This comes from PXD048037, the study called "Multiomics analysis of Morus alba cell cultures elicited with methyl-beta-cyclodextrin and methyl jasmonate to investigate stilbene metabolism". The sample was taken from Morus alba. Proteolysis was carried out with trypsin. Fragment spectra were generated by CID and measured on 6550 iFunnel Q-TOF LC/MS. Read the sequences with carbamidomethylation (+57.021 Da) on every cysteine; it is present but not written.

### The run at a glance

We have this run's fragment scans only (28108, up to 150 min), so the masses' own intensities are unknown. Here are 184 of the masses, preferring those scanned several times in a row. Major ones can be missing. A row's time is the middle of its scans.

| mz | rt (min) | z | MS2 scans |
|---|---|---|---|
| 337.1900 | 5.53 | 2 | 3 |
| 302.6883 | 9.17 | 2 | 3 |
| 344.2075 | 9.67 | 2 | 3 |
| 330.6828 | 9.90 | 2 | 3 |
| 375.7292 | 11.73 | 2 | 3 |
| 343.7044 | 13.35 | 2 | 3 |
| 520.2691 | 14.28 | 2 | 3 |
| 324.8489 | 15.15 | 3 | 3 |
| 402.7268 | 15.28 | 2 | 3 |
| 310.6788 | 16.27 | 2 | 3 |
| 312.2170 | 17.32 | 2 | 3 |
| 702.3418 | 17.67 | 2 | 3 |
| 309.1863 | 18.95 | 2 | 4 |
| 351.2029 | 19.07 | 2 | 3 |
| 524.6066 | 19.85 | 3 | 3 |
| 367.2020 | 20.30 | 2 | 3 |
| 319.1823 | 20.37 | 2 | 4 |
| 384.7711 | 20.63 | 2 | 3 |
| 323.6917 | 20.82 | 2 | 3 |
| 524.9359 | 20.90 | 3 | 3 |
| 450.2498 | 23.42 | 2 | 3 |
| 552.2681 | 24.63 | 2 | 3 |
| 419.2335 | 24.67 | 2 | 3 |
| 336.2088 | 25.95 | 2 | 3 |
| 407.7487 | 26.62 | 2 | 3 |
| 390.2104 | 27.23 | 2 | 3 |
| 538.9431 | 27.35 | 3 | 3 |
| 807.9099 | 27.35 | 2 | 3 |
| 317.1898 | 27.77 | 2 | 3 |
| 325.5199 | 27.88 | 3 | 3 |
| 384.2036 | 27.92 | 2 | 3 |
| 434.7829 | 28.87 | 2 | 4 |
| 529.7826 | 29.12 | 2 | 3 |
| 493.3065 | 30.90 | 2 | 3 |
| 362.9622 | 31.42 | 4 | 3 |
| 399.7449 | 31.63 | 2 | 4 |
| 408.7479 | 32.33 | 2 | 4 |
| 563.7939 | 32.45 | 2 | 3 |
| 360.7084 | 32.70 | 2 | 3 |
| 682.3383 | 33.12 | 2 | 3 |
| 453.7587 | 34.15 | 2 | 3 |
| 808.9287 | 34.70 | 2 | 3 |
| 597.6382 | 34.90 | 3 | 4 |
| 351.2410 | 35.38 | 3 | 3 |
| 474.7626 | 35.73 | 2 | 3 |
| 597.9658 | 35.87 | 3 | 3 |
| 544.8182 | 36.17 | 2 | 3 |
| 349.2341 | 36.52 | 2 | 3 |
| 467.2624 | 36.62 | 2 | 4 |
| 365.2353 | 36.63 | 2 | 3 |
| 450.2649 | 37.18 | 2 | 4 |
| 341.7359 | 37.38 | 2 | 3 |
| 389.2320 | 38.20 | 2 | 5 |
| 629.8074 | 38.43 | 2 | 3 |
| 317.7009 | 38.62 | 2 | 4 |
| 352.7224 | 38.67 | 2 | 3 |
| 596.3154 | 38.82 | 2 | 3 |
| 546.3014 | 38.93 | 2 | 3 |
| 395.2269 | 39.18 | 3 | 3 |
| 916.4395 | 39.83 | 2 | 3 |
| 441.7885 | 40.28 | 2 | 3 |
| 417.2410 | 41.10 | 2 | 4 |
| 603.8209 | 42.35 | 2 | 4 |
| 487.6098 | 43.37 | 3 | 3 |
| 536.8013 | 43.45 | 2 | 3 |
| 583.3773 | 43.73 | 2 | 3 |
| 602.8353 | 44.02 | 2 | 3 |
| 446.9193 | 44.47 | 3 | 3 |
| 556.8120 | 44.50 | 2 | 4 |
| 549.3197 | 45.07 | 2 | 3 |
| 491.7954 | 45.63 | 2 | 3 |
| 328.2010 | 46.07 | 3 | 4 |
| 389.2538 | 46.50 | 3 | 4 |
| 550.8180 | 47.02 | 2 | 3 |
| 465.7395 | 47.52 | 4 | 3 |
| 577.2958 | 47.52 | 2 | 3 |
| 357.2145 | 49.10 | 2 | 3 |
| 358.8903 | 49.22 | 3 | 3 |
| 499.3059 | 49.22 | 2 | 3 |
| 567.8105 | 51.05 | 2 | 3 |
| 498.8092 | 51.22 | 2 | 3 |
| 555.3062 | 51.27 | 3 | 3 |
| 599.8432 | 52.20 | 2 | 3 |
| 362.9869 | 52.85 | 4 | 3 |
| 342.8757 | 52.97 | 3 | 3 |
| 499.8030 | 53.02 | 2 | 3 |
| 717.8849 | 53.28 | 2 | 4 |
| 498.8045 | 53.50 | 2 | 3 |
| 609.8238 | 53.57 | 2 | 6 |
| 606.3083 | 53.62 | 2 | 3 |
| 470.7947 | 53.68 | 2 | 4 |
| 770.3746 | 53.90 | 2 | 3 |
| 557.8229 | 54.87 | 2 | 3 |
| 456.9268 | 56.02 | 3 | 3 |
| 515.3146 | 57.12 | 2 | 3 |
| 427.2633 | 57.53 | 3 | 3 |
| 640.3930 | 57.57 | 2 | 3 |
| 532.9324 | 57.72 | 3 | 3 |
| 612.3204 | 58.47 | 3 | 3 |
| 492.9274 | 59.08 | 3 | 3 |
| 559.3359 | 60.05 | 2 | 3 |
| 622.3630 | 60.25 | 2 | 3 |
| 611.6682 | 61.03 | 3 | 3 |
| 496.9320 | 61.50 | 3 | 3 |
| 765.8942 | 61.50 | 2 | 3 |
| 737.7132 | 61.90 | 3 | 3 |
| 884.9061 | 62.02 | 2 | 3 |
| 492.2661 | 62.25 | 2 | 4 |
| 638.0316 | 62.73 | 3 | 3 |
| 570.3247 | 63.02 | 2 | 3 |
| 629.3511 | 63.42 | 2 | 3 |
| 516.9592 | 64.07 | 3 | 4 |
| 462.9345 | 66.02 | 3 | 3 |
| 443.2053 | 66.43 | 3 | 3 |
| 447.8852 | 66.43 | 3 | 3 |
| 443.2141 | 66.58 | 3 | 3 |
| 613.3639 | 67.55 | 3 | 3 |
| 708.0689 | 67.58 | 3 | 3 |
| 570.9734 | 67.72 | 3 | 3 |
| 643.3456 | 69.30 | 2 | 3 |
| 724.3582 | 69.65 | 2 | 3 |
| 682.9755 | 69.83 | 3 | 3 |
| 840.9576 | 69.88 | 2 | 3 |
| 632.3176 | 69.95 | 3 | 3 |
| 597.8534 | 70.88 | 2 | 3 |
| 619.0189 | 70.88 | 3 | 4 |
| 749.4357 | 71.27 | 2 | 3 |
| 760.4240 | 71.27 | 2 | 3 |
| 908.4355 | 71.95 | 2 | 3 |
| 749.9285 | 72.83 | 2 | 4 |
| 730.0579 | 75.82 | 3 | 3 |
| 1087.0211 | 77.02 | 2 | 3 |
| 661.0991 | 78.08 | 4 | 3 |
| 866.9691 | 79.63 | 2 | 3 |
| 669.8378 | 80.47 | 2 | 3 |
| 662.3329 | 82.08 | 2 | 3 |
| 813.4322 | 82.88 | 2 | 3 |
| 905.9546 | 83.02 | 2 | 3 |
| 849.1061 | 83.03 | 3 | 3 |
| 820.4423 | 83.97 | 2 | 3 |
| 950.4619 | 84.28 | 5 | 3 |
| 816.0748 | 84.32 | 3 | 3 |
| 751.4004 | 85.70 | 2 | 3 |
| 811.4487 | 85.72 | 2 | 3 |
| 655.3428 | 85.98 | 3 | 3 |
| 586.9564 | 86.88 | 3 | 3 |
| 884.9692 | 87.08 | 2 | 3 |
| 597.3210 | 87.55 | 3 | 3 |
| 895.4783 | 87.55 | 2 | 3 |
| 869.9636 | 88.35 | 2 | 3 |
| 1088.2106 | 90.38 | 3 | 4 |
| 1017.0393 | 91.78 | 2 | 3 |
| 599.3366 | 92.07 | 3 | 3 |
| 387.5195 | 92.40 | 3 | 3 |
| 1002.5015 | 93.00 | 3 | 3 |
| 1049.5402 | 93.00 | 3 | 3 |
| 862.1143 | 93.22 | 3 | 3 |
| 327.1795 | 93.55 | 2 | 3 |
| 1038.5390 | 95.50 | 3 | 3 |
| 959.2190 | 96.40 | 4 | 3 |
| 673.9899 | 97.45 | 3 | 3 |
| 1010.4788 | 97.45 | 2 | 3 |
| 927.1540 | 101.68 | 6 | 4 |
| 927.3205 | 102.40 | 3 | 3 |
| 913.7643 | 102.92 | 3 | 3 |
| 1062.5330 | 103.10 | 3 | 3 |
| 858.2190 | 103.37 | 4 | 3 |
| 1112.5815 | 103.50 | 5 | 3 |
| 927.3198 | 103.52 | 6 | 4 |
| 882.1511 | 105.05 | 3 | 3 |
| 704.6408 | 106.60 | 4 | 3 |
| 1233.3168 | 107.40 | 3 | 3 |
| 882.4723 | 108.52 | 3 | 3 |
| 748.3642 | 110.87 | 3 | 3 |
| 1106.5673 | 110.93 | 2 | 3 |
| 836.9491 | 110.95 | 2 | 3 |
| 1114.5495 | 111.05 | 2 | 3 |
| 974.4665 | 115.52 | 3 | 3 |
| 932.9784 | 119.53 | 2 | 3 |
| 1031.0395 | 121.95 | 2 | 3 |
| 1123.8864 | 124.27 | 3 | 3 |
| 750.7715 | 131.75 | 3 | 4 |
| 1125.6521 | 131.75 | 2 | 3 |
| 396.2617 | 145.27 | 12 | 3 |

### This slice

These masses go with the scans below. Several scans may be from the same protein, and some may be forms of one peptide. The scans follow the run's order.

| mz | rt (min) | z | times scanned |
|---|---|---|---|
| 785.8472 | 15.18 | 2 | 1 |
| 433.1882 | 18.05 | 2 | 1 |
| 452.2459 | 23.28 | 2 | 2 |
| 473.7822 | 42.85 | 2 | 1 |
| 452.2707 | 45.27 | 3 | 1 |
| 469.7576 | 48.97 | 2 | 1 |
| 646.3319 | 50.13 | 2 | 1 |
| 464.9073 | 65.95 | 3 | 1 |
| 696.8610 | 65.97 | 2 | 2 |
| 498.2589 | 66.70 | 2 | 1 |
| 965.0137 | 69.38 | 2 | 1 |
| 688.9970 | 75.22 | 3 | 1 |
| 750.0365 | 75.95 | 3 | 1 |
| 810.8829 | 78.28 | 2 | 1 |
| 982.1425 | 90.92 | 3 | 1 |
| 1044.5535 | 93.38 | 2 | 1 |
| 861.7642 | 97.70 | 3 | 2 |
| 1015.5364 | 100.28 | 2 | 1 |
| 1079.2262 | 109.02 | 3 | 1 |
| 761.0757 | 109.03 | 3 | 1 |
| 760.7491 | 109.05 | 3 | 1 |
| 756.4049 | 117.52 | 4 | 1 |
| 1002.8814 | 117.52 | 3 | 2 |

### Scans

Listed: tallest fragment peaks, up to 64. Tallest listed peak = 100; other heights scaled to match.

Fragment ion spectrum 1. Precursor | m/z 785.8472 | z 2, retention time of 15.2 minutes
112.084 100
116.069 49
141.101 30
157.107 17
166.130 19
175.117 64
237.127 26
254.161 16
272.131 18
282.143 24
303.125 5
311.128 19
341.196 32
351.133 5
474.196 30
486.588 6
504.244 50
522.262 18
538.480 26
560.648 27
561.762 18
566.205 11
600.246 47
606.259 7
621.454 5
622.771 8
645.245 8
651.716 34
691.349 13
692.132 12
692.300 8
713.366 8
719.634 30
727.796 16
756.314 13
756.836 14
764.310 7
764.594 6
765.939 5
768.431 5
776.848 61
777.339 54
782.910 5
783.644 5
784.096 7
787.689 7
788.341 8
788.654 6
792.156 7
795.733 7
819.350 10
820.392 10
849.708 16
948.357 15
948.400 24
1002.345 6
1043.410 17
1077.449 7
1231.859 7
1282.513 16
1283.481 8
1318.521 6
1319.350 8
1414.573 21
Likeliest peptide: RPSYGEEEGGGYGGR (prob. 99%)
Ions assigned: {"y(1)": 175.117, "y(14)": 1414.573, "b(2)": 254.161, "b(3)": 341.196, "b(4)": 504.244, "b(7)": 819.350, "b(8)": 948.400, "b(12)": 1282.513, "y(1)-H2O": 157.107, "y(3)-NH3": 272.131, "y(7)-NH3": 606.259, "precursor-H2O++": 776.848, "precursor-NH3++": 777.339}

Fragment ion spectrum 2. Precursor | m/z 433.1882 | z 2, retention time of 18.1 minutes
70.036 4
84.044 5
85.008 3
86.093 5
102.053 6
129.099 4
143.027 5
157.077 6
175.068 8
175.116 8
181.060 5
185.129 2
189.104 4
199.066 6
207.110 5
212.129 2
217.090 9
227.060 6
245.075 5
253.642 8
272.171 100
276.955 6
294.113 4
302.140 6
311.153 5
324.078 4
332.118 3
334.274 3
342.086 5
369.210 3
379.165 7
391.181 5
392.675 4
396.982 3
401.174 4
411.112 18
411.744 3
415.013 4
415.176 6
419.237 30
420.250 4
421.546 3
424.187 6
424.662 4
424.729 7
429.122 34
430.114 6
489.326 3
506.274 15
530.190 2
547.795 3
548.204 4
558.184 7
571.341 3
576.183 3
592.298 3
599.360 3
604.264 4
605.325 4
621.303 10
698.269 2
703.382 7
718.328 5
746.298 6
Likeliest peptide: EDDSFPR (prob. 95%)
Ions assigned: {"y(1)": 175.116, "y(2)": 272.171, "y(3)": 419.237, "y(4)": 506.274, "y(4)++": 253.642, "y(5)": 621.303, "y(5)++": 311.153, "b(2)": 245.075, "y(5)-NH3": 604.264, "y(6)-H2O": 718.328, "b(4)-H2O": 429.122, "b(5)-H2O": 576.183, "precursor-H2O++": 424.187, "imm(E-H2O)": 84.044}

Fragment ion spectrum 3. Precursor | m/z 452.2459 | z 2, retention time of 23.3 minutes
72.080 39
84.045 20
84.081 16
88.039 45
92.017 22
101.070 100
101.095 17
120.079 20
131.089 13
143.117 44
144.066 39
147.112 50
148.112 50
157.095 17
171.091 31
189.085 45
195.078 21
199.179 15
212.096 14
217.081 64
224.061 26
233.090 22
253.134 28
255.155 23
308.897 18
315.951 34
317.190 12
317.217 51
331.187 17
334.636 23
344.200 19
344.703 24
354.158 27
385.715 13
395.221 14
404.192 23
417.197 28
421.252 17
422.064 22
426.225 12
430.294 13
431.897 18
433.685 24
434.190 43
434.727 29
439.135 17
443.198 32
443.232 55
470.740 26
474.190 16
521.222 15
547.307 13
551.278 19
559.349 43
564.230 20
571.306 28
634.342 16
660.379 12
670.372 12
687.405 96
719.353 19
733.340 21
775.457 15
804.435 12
Likeliest peptide: DTQEIGLK (prob. 90%)
Ions assigned: {"y(1)": 147.112, "y(3)": 317.217, "y(5)": 559.349, "y(6)": 687.405, "y(6)++": 344.200, "b(2)": 217.081, "b(4)": 474.190, "y(6)-NH3": 670.372, "a(1)": 88.039, "a(2)": 189.085, "precursor-H2O++": 443.232, "imm(E-H2O)": 84.045, "imm(K-NH3)": 84.081, "imm(Q)": 101.070}

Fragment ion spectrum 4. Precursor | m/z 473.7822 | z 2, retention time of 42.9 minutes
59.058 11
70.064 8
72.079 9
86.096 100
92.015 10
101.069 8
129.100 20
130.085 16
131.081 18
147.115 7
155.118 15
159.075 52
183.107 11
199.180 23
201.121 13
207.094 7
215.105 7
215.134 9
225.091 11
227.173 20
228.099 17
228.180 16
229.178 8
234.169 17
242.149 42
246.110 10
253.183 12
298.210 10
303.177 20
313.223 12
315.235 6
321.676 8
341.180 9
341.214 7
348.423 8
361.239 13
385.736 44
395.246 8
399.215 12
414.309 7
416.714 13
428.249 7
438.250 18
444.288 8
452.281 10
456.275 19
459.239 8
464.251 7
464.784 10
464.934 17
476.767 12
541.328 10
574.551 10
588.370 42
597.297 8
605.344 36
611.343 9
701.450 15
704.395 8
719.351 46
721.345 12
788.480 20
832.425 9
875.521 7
Likeliest peptide: ASSLINLTK (prob. 99%)
Ions assigned: {"y(1)": 147.115, "y(3)": 361.239, "y(5)": 588.370, "y(6)": 701.450, "y(7)": 788.480, "y(8)": 875.521, "b(2)": 159.075, "b(3)": 246.110, "y(1)-H2O": 129.100, "y(1)-NH3": 130.085, "y(7)-H2O++": 385.736, "b(3)-H2O": 228.099, "b(4)-H2O": 341.180, "a(2)": 131.081, "precursor-H2O++": 464.784, "internal LIN": 341.214, "internal SLIN": 428.249, "imm(L/I)": 86.096}

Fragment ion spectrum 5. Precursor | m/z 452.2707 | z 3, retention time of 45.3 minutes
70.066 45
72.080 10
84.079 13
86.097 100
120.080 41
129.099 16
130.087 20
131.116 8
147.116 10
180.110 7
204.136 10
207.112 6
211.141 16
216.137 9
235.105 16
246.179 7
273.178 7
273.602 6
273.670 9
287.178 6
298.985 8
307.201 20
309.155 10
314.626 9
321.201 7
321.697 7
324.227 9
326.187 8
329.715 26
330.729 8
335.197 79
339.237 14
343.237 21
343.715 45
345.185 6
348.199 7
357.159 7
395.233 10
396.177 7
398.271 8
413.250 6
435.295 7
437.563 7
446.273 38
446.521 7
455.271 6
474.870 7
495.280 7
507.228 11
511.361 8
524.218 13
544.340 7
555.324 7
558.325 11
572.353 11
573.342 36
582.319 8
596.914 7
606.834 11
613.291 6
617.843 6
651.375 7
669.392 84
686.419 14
Likeliest peptide: FSKPLLPTQPVK (prob. 75%)
Ions assigned: {"y(2)": 246.179, "y(3)": 343.237, "y(6)": 669.392, "y(6)++": 335.197, "b(2)": 235.105, "b(5)": 573.342, "b(5)++": 287.178, "b(6)": 686.419, "b(6)++": 343.715, "b(10)++": 555.324, "y(1)-NH3": 130.087, "y(6)-H2O": 651.375, "a(2)": 207.112, "precursor-H2O+++": 446.273, "internal PLL": 324.227, "internal KPL": 339.237, "imm(P)": 70.066, "imm(V)": 72.080, "imm(L/I)": 86.097, "imm(F)": 120.080}

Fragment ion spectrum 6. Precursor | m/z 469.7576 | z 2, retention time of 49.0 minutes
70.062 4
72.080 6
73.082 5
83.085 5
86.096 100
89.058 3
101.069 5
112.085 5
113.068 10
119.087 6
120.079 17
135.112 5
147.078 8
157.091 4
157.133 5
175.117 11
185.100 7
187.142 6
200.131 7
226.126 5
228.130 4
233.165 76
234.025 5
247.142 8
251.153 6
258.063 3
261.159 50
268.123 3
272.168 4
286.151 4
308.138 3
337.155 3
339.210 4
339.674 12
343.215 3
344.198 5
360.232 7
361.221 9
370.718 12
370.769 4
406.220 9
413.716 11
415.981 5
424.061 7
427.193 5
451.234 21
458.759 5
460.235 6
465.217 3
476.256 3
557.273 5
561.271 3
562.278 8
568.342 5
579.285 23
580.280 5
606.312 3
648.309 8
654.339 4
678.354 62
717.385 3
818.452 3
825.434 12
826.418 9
Likeliest peptide: IFVQFER (prob. 99%)
Ions assigned: {"y(1)": 175.117, "y(3)": 451.234, "y(4)": 579.285, "y(5)": 678.354, "y(6)": 825.434, "b(2)": 261.159, "b(3)": 360.232, "y(2)-H2O": 286.151, "y(4)-H2O": 561.271, "a(2)": 233.165, "internal FV": 247.142, "imm(V)": 72.080, "imm(L/I)": 86.096, "imm(Q)": 101.069, "imm(R-NH3)": 112.085, "imm(F)": 120.079}

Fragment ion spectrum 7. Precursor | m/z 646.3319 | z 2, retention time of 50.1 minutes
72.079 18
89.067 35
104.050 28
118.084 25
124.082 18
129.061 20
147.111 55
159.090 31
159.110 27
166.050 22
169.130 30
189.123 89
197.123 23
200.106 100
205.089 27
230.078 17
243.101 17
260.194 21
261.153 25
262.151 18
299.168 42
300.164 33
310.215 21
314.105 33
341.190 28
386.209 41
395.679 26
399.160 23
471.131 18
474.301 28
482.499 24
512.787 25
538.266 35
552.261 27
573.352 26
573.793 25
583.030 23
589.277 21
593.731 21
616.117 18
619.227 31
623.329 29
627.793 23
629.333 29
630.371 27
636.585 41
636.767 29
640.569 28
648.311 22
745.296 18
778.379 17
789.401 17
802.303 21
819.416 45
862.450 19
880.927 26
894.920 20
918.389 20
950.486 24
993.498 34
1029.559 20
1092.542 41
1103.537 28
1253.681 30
Likeliest peptide: AQVSSPVSEPVAV with a sodium ion in place of a proton (+21.982 Da); the site is not settled (prob. 90%)
Ions assigned: {"y(1)": 118.084, "y(2)": 189.123, "y(8)": 819.416, "y(10)": 993.498, "y(11)": 1092.542, "b(2)": 200.106, "b(3)": 299.168, "b(4)": 386.209, "b(11)": 1103.537, "imm(V)": 72.079}

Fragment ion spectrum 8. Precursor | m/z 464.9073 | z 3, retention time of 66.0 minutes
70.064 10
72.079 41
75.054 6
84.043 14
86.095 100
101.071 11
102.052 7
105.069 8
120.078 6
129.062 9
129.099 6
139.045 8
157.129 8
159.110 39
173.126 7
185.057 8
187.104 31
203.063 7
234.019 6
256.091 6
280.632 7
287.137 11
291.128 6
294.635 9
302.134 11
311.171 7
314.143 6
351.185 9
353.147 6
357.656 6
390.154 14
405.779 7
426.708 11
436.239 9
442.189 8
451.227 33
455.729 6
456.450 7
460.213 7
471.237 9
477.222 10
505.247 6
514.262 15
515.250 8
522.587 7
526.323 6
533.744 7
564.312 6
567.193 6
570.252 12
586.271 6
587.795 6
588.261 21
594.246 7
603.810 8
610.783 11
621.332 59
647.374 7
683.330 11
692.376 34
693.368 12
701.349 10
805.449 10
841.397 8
Likeliest peptide: SVDSAQLAGLFER (prob. 99%)
Ions assigned: {"y(3)": 451.227, "y(4)": 564.312, "y(5)": 621.332, "y(5)++": 311.171, "y(6)": 692.376, "y(7)": 805.449, "y(11)++": 603.810, "b(2)": 187.104, "b(3)": 302.134, "b(5)": 460.213, "b(6)": 588.261, "b(7)": 701.349, "y(2)-NH3": 287.137, "b(5)-H2O": 442.189, "b(6)-H2O": 570.252, "b(7)-H2O": 683.330, "a(2)": 159.110, "imm(V)": 72.079, "imm(E-H2O)": 84.043, "imm(L/I)": 86.095, "imm(Q)": 101.071, "imm(F)": 120.078}

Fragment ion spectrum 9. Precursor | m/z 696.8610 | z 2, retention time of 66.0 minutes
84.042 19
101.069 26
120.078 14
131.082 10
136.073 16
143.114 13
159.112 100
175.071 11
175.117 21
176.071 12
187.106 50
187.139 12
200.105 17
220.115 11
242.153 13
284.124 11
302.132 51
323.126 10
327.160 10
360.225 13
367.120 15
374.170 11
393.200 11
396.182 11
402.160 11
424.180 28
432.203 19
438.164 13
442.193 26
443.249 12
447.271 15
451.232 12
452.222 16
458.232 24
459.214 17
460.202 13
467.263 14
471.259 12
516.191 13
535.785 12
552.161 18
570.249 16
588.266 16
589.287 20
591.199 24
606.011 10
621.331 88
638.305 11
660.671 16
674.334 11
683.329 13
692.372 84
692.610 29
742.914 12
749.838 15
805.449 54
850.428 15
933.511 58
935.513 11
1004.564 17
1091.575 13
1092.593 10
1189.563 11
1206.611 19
Same neutral mass as scan 8, at another charge and at about the same time. Shared peaks include that scan's b(2), b(3), b(5), b(6), y(3), y(5), y(6) and y(7).
Likeliest peptide: SVDSAQLAGLFER (prob. 99%)
Ions assigned: {"y(1)": 175.117, "y(3)": 451.232, "y(5)": 621.331, "y(6)": 692.372, "y(7)": 805.449, "y(8)": 933.511, "y(8)++": 467.263, "y(9)": 1004.564, "y(10)": 1091.575, "y(11)": 1206.611, "b(2)": 187.106, "b(3)": 302.132, "b(5)": 460.202, "b(6)": 588.266, "y(11)-NH3": 1189.563, "b(3)-H2O": 284.124, "b(5)-H2O": 442.193, "b(6)-H2O": 570.249, "b(7)-H2O": 683.329, "a(2)": 159.112, "internal DSAQ": 402.160, "imm(Q)": 101.069, "imm(F)": 120.078}

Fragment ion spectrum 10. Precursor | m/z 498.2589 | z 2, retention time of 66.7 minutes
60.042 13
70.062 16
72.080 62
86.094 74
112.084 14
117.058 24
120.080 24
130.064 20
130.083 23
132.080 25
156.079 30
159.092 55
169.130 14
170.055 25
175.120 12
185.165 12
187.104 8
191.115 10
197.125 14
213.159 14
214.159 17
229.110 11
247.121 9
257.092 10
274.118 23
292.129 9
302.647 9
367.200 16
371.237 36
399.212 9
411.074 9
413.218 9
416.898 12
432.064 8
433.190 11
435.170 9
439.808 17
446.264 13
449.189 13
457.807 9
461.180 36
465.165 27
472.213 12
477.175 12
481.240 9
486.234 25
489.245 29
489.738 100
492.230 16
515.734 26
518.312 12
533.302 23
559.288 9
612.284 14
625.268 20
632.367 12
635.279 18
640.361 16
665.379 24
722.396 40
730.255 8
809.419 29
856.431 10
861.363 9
Likeliest peptide: WSGFFPVR (prob. 99%)
Ions assigned: {"y(1)": 175.120, "y(3)": 371.237, "y(4)": 518.312, "y(5)": 665.379, "y(6)": 722.396, "y(7)": 809.419, "b(2)": 274.118, "b(5)": 625.268, "precursor-H2O++": 489.245, "precursor-NH3++": 489.738, "internal SGF": 292.129, "imm(P)": 70.062, "imm(V)": 72.080, "imm(F)": 120.080, "imm(W)": 159.092}

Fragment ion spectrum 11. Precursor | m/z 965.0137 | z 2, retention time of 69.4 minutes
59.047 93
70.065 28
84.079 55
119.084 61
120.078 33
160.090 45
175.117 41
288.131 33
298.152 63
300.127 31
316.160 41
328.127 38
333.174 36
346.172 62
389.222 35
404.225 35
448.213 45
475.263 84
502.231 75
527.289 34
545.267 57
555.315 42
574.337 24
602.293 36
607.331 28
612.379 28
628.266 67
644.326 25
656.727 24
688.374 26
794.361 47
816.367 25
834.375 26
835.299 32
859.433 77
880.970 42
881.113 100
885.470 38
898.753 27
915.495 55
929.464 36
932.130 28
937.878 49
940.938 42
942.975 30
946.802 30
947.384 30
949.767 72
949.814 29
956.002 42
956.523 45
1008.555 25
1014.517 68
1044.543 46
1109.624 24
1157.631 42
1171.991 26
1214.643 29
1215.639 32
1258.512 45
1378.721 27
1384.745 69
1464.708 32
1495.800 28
Likeliest peptide: APFTQGLGLENINVATQR (prob. 99%)
Ions assigned: {"y(1)": 175.117, "y(3)": 404.225, "y(4)": 475.263, "y(5)": 574.337, "y(6)": 688.374, "y(8)": 915.495, "y(9)": 1044.543, "y(10)": 1157.631, "y(11)": 1214.643, "y(13)": 1384.745, "y(16)++": 880.970, "b(3)": 316.160, "b(5)": 545.267, "b(6)": 602.293, "b(9)": 885.470, "b(10)": 1014.517, "y(14)-NH3": 1495.800, "b(3)-H2O": 298.152, "precursor-H2O++": 956.002, "imm(P)": 70.065, "imm(F)": 120.078, "y(11) isotope": 1215.639}

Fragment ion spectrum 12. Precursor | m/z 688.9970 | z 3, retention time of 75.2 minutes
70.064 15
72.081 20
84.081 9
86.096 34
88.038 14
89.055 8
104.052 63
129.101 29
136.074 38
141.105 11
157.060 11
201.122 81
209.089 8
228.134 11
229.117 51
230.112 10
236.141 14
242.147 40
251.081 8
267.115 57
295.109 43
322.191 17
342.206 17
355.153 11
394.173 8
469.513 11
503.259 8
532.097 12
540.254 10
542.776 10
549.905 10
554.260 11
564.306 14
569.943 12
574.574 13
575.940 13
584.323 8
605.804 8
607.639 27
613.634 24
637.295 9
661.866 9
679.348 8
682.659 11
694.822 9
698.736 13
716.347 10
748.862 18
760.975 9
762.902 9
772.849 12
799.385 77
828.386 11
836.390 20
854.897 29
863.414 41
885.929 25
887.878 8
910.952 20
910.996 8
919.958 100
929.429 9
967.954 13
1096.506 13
Likeliest peptide: MYVQDKIEEYSDEIFR (prob. 90%)
Ions assigned: {"y(2)": 322.191, "y(4)": 564.306, "y(5)": 679.348, "y(7)": 929.429, "y(13)++": 836.390, "y(14)++": 885.929, "b(2)": 295.109, "b(3)": 394.173, "a(2)": 267.115, "imm(V)": 72.081, "imm(K-NH3)": 84.081, "imm(L/I)": 86.096, "imm(D)": 88.038, "imm(M)": 104.052, "imm(Y)": 136.074}

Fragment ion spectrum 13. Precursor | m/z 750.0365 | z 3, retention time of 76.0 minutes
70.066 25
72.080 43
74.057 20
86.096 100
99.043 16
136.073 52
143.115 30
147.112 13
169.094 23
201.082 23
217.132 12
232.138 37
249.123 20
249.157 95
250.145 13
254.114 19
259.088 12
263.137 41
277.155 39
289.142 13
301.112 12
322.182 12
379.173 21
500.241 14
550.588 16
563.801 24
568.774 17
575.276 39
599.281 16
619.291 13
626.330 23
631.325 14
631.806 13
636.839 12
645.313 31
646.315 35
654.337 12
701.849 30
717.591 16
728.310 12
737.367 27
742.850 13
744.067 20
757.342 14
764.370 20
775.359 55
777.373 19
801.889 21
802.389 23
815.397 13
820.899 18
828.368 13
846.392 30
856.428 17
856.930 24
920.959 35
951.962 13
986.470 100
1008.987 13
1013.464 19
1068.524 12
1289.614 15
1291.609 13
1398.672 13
Likeliest peptide: LYMEARPLEEGLAEAIDDGR (prob. 99%)
Ions assigned: {"y(2)": 232.138, "y(5)": 575.276, "y(6)": 646.315, "y(7)": 775.359, "y(8)": 846.392, "y(16)++": 856.428, "y(17)++": 920.959, "y(18)++": 986.470, "b(2)": 277.155, "b(6)": 764.370, "b(11)": 1289.614, "b(11)++": 645.313, "b(12)++": 701.849, "b(13)++": 737.367, "b(14)++": 801.889, "b(18)++": 1008.987, "y(7)-H2O": 757.342, "y(7)-H2O++": 379.173, "y(8)-H2O": 828.368, "y(10)-NH3++": 500.241, "a(2)": 249.157, "imm(P)": 70.066, "imm(L/I)": 86.096, "imm(Y)": 136.073, "b(14)++ isotope": 802.389, "y(16)++ isotope": 856.930}

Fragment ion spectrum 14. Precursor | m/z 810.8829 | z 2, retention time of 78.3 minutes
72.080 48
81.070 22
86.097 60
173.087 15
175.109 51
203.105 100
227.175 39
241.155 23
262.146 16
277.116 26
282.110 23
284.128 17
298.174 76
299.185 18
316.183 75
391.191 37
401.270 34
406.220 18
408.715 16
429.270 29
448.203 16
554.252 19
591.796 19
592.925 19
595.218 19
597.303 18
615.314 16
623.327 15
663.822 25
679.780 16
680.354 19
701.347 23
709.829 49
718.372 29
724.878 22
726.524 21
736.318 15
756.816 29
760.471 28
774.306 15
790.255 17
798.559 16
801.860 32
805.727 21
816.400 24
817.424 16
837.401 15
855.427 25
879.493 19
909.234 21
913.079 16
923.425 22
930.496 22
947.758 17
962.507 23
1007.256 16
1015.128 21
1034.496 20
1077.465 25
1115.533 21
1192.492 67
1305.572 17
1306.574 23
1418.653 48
Likeliest peptide: TTLLDDFNFYESR (prob. 99%)
Ions assigned: {"y(2)": 262.146, "y(3)": 391.191, "y(4)": 554.252, "y(8)": 1077.465, "y(9)": 1192.492, "y(10)": 1305.572, "y(11)": 1418.653, "y(11)++": 709.829, "b(2)": 203.105, "b(3)": 316.183, "b(4)": 429.270, "b(3)-H2O": 298.174, "a(2)": 175.109, "precursor-H2O++": 801.860, "internal LL": 227.175, "imm(L/I)": 86.097, "y(10) isotope": 1306.574}

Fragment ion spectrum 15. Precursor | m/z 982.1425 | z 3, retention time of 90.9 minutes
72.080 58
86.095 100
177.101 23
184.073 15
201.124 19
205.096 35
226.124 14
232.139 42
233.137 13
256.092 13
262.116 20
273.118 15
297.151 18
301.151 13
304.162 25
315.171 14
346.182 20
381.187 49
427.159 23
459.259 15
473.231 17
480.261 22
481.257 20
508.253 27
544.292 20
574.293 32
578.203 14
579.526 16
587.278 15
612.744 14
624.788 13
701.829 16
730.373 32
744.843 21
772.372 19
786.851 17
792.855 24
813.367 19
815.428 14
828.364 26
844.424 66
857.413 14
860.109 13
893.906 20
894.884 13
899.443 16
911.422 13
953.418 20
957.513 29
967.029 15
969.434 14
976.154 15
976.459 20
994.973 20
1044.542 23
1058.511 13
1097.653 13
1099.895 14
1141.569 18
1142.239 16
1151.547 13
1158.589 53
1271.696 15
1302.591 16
Likeliest peptide: GFGFVTYNTADEVNSAINSLNGVDLNGR (prob. 99%)
Ions assigned: {"y(2)": 232.139, "y(3)": 346.182, "y(4)": 459.259, "y(5)": 574.293, "y(7)": 730.373, "y(8)": 844.424, "y(9)": 957.513, "y(10)": 1044.542, "y(11)": 1158.589, "b(2)": 205.096, "b(3)": 262.116, "b(5)": 508.253, "b(7)": 772.372, "b(10)": 1058.511, "y(11)-NH3": 1141.569, "b(9)-H2O": 969.434, "a(2)": 177.101, "a(5)": 480.261, "precursor-H2O+++": 976.154, "precursor-NH3+++": 976.459, "internal VT": 201.124, "internal NSA": 273.118, "internal VNS": 301.151, "internal GFV": 304.162, "imm(V)": 72.080, "imm(L/I)": 86.095}

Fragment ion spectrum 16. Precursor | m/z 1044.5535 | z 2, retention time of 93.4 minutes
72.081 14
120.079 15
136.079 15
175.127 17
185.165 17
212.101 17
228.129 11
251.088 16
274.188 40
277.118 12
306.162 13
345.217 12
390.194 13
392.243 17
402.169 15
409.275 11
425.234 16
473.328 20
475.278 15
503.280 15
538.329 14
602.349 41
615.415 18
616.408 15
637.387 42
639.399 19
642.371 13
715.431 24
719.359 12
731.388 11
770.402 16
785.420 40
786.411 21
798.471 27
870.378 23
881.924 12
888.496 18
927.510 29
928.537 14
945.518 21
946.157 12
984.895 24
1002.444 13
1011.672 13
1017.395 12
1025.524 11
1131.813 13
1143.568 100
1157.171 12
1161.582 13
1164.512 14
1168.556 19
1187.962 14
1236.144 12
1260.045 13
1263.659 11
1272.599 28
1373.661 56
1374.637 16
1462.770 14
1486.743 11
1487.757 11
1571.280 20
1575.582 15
Likeliest peptide: VLIFEITEPNFPVDEAVR (prob. 90%)
Ions assigned: {"y(2)": 274.188, "y(3)": 345.217, "y(7)": 785.420, "y(10)": 1143.568, "y(11)": 1272.599, "y(12)": 1373.661, "y(13)": 1486.743, "y(15)++": 881.924, "b(5)": 602.349, "b(6)": 715.431, "b(8)": 945.518, "b(7)-H2O": 798.471, "b(8)-H2O": 927.510, "a(2)": 185.165, "internal LIFE": 503.280, "imm(V)": 72.081, "imm(F)": 120.079, "y(13) isotope": 1487.757}

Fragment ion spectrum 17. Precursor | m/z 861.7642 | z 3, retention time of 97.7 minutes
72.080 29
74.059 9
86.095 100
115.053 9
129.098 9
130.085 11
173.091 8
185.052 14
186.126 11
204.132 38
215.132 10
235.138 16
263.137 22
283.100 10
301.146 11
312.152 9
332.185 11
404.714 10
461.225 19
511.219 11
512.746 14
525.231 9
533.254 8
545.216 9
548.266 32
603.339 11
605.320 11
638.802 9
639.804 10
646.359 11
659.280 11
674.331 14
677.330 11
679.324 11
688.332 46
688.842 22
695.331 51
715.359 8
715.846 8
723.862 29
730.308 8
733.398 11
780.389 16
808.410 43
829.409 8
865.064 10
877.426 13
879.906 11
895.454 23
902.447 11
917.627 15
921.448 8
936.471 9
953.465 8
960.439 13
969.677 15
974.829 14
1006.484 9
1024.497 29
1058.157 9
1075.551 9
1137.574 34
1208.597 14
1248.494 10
Likeliest peptide: VYVGNLSWGVDNAALESLFSEQGK (prob. 99%)
Ions assigned: {"y(1)++": 74.059, "y(2)": 204.132, "y(3)": 332.185, "y(4)": 461.225, "y(5)": 548.266, "y(6)": 695.331, "y(7)": 808.410, "y(7)++": 404.714, "y(8)": 895.454, "y(9)": 1024.497, "y(9)++": 512.746, "y(10)": 1137.574, "y(11)": 1208.597, "b(2)": 263.137, "b(6)": 646.359, "b(7)": 733.398, "b(10)": 1075.551, "y(1)-NH3": 130.085, "y(6)-H2O": 677.330, "y(8)-H2O": 877.426, "y(9)-H2O": 1006.484, "y(13)-H2O++": 688.332, "y(13)-NH3++": 688.842, "y(18)-H2O++": 960.439, "b(8)-NH3": 902.447, "imm(V)": 72.080, "imm(L/I)": 86.095}

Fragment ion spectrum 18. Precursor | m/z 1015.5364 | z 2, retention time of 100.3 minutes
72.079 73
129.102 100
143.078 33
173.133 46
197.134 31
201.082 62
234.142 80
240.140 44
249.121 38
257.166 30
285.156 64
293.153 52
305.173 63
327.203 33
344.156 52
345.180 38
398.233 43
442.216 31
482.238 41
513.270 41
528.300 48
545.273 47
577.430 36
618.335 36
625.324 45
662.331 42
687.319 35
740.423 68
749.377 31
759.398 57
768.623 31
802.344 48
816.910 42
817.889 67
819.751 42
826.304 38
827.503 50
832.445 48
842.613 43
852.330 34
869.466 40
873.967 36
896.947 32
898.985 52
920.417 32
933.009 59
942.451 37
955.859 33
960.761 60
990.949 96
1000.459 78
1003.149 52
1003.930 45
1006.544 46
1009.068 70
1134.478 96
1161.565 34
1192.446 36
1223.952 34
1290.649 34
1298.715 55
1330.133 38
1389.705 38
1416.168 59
Likeliest peptide: unidentified

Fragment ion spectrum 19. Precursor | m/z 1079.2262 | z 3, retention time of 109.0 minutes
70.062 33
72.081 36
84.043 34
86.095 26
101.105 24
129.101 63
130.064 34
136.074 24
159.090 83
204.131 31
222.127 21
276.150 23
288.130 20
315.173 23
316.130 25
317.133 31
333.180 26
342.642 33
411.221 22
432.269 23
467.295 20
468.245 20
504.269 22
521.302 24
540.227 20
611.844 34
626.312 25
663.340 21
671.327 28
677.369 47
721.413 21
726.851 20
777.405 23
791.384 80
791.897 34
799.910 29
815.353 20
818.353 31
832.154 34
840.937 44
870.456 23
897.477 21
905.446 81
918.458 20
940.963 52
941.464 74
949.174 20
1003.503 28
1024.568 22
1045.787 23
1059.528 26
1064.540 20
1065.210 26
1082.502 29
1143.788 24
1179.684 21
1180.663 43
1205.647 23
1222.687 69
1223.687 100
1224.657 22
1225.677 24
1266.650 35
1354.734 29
Likeliest peptide: unknown

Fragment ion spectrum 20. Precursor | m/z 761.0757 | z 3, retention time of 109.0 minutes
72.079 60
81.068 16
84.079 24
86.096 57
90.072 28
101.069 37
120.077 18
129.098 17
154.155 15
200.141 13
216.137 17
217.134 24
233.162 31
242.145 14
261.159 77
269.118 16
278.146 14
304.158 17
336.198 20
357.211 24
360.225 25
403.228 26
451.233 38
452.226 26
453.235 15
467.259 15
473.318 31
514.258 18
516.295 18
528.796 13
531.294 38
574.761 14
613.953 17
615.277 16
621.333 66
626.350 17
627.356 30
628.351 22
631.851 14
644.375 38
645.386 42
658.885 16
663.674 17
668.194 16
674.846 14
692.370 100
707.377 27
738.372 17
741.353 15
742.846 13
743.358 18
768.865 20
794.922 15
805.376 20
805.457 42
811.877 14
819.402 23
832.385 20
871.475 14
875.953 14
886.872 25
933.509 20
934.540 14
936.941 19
Likeliest peptide: LFVGNLPFSVDSAQLAGLFER isolated at M+1 (prob. 99%)
Ions assigned: {"y(2)": 304.158, "y(3)": 451.233, "y(5)": 621.333, "y(6)": 692.370, "y(7)": 805.457, "y(7)++": 403.228, "y(8)": 933.509, "y(8)++": 467.259, "b(2)": 261.159, "b(3)": 360.225, "b(5)": 531.294, "b(6)": 644.375, "b(5)-NH3": 514.258, "b(6)-NH3": 627.356, "b(8)-NH3": 871.475, "a(2)": 233.162, "imm(V)": 72.079, "imm(L/I)": 86.096, "imm(Q)": 101.069}

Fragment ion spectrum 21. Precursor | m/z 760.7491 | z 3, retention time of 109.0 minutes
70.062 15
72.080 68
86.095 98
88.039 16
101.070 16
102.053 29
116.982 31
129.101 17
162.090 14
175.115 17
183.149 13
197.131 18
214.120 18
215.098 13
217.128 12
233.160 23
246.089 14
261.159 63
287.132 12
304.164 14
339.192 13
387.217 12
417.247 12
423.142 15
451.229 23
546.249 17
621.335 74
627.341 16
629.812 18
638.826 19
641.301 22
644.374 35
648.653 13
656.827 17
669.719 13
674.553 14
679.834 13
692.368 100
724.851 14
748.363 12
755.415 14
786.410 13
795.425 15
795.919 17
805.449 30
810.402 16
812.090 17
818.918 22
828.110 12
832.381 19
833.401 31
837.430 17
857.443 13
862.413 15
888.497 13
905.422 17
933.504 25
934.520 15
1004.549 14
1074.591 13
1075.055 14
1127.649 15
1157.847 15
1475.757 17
Relative to scan 9, this peptide measures about 887.52 Da heavier. Shared peaks include scan 9's y(3), y(5), y(6), y(7), y(8) and y(9). Moved by the same mass: that scan's b(6) to 1475.757 (b(14) here).
Likeliest peptide: LFVGNLPFSVDSAQLAGLFER (prob. 90%)
Ions assigned: {"y(2)": 304.164, "y(3)": 451.229, "y(5)": 621.335, "y(6)": 692.368, "y(7)": 805.449, "y(8)": 933.504, "y(9)": 1004.549, "y(15)++": 818.918, "b(2)": 261.159, "b(4)": 417.247, "b(6)": 644.374, "b(8)": 888.497, "b(10)": 1074.591, "b(14)": 1475.757, "y(2)-NH3": 287.132, "y(15)-NH3++": 810.402, "y(20)-H2O++": 1075.055, "b(6)-NH3": 627.341, "a(2)": 233.160, "imm(V)": 72.080, "imm(L/I)": 86.095, "imm(D)": 88.039, "imm(Q)": 101.070, "imm(E)": 102.053}

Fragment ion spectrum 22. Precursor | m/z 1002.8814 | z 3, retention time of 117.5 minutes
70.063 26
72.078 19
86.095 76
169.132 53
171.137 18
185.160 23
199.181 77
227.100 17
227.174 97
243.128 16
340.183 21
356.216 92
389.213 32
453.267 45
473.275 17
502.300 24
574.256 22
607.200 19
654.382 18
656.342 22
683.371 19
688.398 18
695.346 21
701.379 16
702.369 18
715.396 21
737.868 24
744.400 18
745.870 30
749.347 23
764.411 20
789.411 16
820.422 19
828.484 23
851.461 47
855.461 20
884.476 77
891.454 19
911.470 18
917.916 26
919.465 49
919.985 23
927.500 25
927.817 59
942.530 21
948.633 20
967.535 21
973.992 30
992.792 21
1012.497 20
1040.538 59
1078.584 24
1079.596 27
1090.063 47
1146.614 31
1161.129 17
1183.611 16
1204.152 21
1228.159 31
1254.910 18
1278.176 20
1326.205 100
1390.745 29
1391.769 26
Likeliest peptide: LLEPVYLVEIQAPEQALGGIYSVLNQK and a sodium ion in place of a proton (+21.982 Da), position not fixed by the fragments (prob. 90%)
Ions assigned: {"y(3)": 389.213, "y(4)": 502.300, "y(6)": 688.398, "y(7)": 851.461, "y(10)": 1078.584, "y(13)": 1390.745, "y(16)++": 855.461, "y(17)++": 919.465, "y(19)++": 1040.538, "y(20)++": 1090.063, "y(21)++": 1146.614, "y(22)++": 1228.159, "y(24)++": 1326.205, "y(24)+++": 884.476, "b(2)": 227.174, "b(3)": 356.216, "b(4)": 453.267, "b(6)": 715.396, "b(7)": 828.484, "a(2)": 199.181, "internal EP": 227.100, "internal LEP": 340.183, "internal PVYL": 473.275, "imm(P)": 70.063, "imm(V)": 72.078, "imm(L/I)": 86.095, "y(10) isotope": 1079.596}

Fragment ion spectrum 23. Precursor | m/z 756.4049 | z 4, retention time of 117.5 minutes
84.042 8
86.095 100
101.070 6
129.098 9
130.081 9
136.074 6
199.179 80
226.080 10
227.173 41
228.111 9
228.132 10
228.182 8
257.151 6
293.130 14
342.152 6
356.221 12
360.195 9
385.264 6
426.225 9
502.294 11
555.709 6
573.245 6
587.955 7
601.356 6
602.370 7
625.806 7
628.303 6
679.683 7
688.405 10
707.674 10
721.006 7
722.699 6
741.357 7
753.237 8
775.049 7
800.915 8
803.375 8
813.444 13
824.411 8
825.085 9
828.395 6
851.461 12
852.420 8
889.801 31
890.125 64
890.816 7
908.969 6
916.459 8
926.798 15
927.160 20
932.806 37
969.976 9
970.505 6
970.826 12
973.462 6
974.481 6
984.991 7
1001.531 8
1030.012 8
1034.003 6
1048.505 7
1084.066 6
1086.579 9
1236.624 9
Likeliest peptide: LLEPVYLVEIQAPEQALGGIYSVLNQK with a potassium ion in place of a proton (+37.956 Da) (unlocalised) (prob. 40%)
Ions assigned: {"y(4)": 502.294, "y(5)": 601.356, "y(6)": 688.405, "y(7)": 851.461, "y(7)++": 426.225, "y(19)++": 1048.505, "b(2)": 227.173, "b(3)": 356.221, "a(2)": 199.179, "internal LGG": 228.132, "imm(L/I)": 86.095, "imm(Q)": 101.070, "imm(Y)": 136.074}

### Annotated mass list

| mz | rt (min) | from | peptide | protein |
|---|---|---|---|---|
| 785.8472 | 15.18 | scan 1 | RPSYGEEEGGGYGGR | Pro-resilin (W9QPR4) |
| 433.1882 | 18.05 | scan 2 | EDDSFPR | 29 kDa ribonucleoprotein B (W9S7Q1) |
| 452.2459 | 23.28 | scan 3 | DTQEIGLK | YTH domain-containing family protein (W9QDD6) |
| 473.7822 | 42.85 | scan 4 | ASSLINLTK | YTH domain-containing family protein (W9QDD6) |
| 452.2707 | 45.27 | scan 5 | FSKPLLPTQPVK (uncertain) | YTH domain-containing family protein (W9QDD6), if the peptide is right |
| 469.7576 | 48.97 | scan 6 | IFVQFER | DNA-damage-repair/toleration protein (W9RFT6) |
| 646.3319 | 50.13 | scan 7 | AQVSSPVSEPVAV + a sodium ion in place of a proton (+21.982 Da) (site open) | dihydrolipoyl dehydrogenase (W9QVW5) |
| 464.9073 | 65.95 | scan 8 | SVDSAQLAGLFER | 29 kDa ribonucleoprotein B (W9S7Q1) |
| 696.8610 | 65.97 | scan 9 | SVDSAQLAGLFER | 29 kDa ribonucleoprotein B (W9S7Q1) |
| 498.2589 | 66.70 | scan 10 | WSGFFPVR | YTH domain-containing family protein (W9QDD6) |
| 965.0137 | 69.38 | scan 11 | APFTQGLGLENINVATQR | dihydrolipoyl dehydrogenase (W9QVW5) |
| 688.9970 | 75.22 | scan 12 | MYVQDKIEEYSDEIFR | Ferredoxin--NADP reductase, chloroplastic (W9R7S9) |
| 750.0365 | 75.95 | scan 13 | LYMEARPLEEGLAEAIDDGR | Elongation factor 2 (W9R0F3) |
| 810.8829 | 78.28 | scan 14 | TTLLDDFNFYESR | YTH domain-containing family protein (W9QDD6) |
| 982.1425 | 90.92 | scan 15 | GFGFVTYNTADEVNSAINSLNGVDLNGR | 29 kDa ribonucleoprotein B (W9S7Q1) |
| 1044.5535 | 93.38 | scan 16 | VLIFEITEPNFPVDEAVR | DNA-damage-repair/toleration protein (W9RFT6) |
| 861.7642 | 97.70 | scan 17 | VYVGNLSWGVDNAALESLFSEQGK | 29 kDa ribonucleoprotein B (W9S7Q1) |
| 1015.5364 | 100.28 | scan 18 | unknown | - |
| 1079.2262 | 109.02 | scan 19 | unknown | - |
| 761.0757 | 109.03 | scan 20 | LFVGNLPFSVDSAQLAGLFER isolated at M+1 | 29 kDa ribonucleoprotein B (W9S7Q1) |
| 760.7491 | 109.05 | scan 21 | LFVGNLPFSVDSAQLAGLFER | 29 kDa ribonucleoprotein B (W9S7Q1) |
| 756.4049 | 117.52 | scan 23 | LLEPVYLVEIQAPEQALGGIYSVLNQK + a potassium ion in place of a proton (+37.956 Da) (site open) (only a guess) | Elongation factor 2 (W9R0F3), if the peptide is right |
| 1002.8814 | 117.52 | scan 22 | LLEPVYLVEIQAPEQALGGIYSVLNQK plus a sodium ion in place of a proton (+21.982 Da), site not determined | Elongation factor 2 (W9R0F3) |

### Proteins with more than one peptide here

- Scans 2, 8, 9, 15, 17, 20 and 21: 5 peptides of 29 kDa ribonucleoprotein B (L484_024380, W9S7Q1, Morus notabilis). These scans cover residues 104-124, 184-190, 214-237 and 254-281 of its 296 residues.
- Scans 3, 4, 10 and 14: 4 peptides of YTH domain-containing family protein (L484_018461, W9QDD6, Morus notabilis). These scans cover residues 416-423, 453-460, 476-488 and 533-541 of its 549 residues. Scan 5 may belong here too.
- Scans 6 and 16: 2 peptides of DNA-damage-repair/toleration protein (L484_026016, W9RFT6, Morus notabilis). These scans cover residues 307-331 of its 378 residues.
- Scans 7 and 11: 2 peptides of dihydrolipoyl dehydrogenase (L484_007729, W9QVW5, Morus notabilis). These scans cover residues 356-373 and 554-566 of its 566 residues.
- Scans 13 and 22: 2 peptides of Elongation factor 2 (L484_016271, W9R0F3, Morus notabilis). These scans cover residues 625-644 and 763-789 of its 881 residues. Scan 23 may belong here too.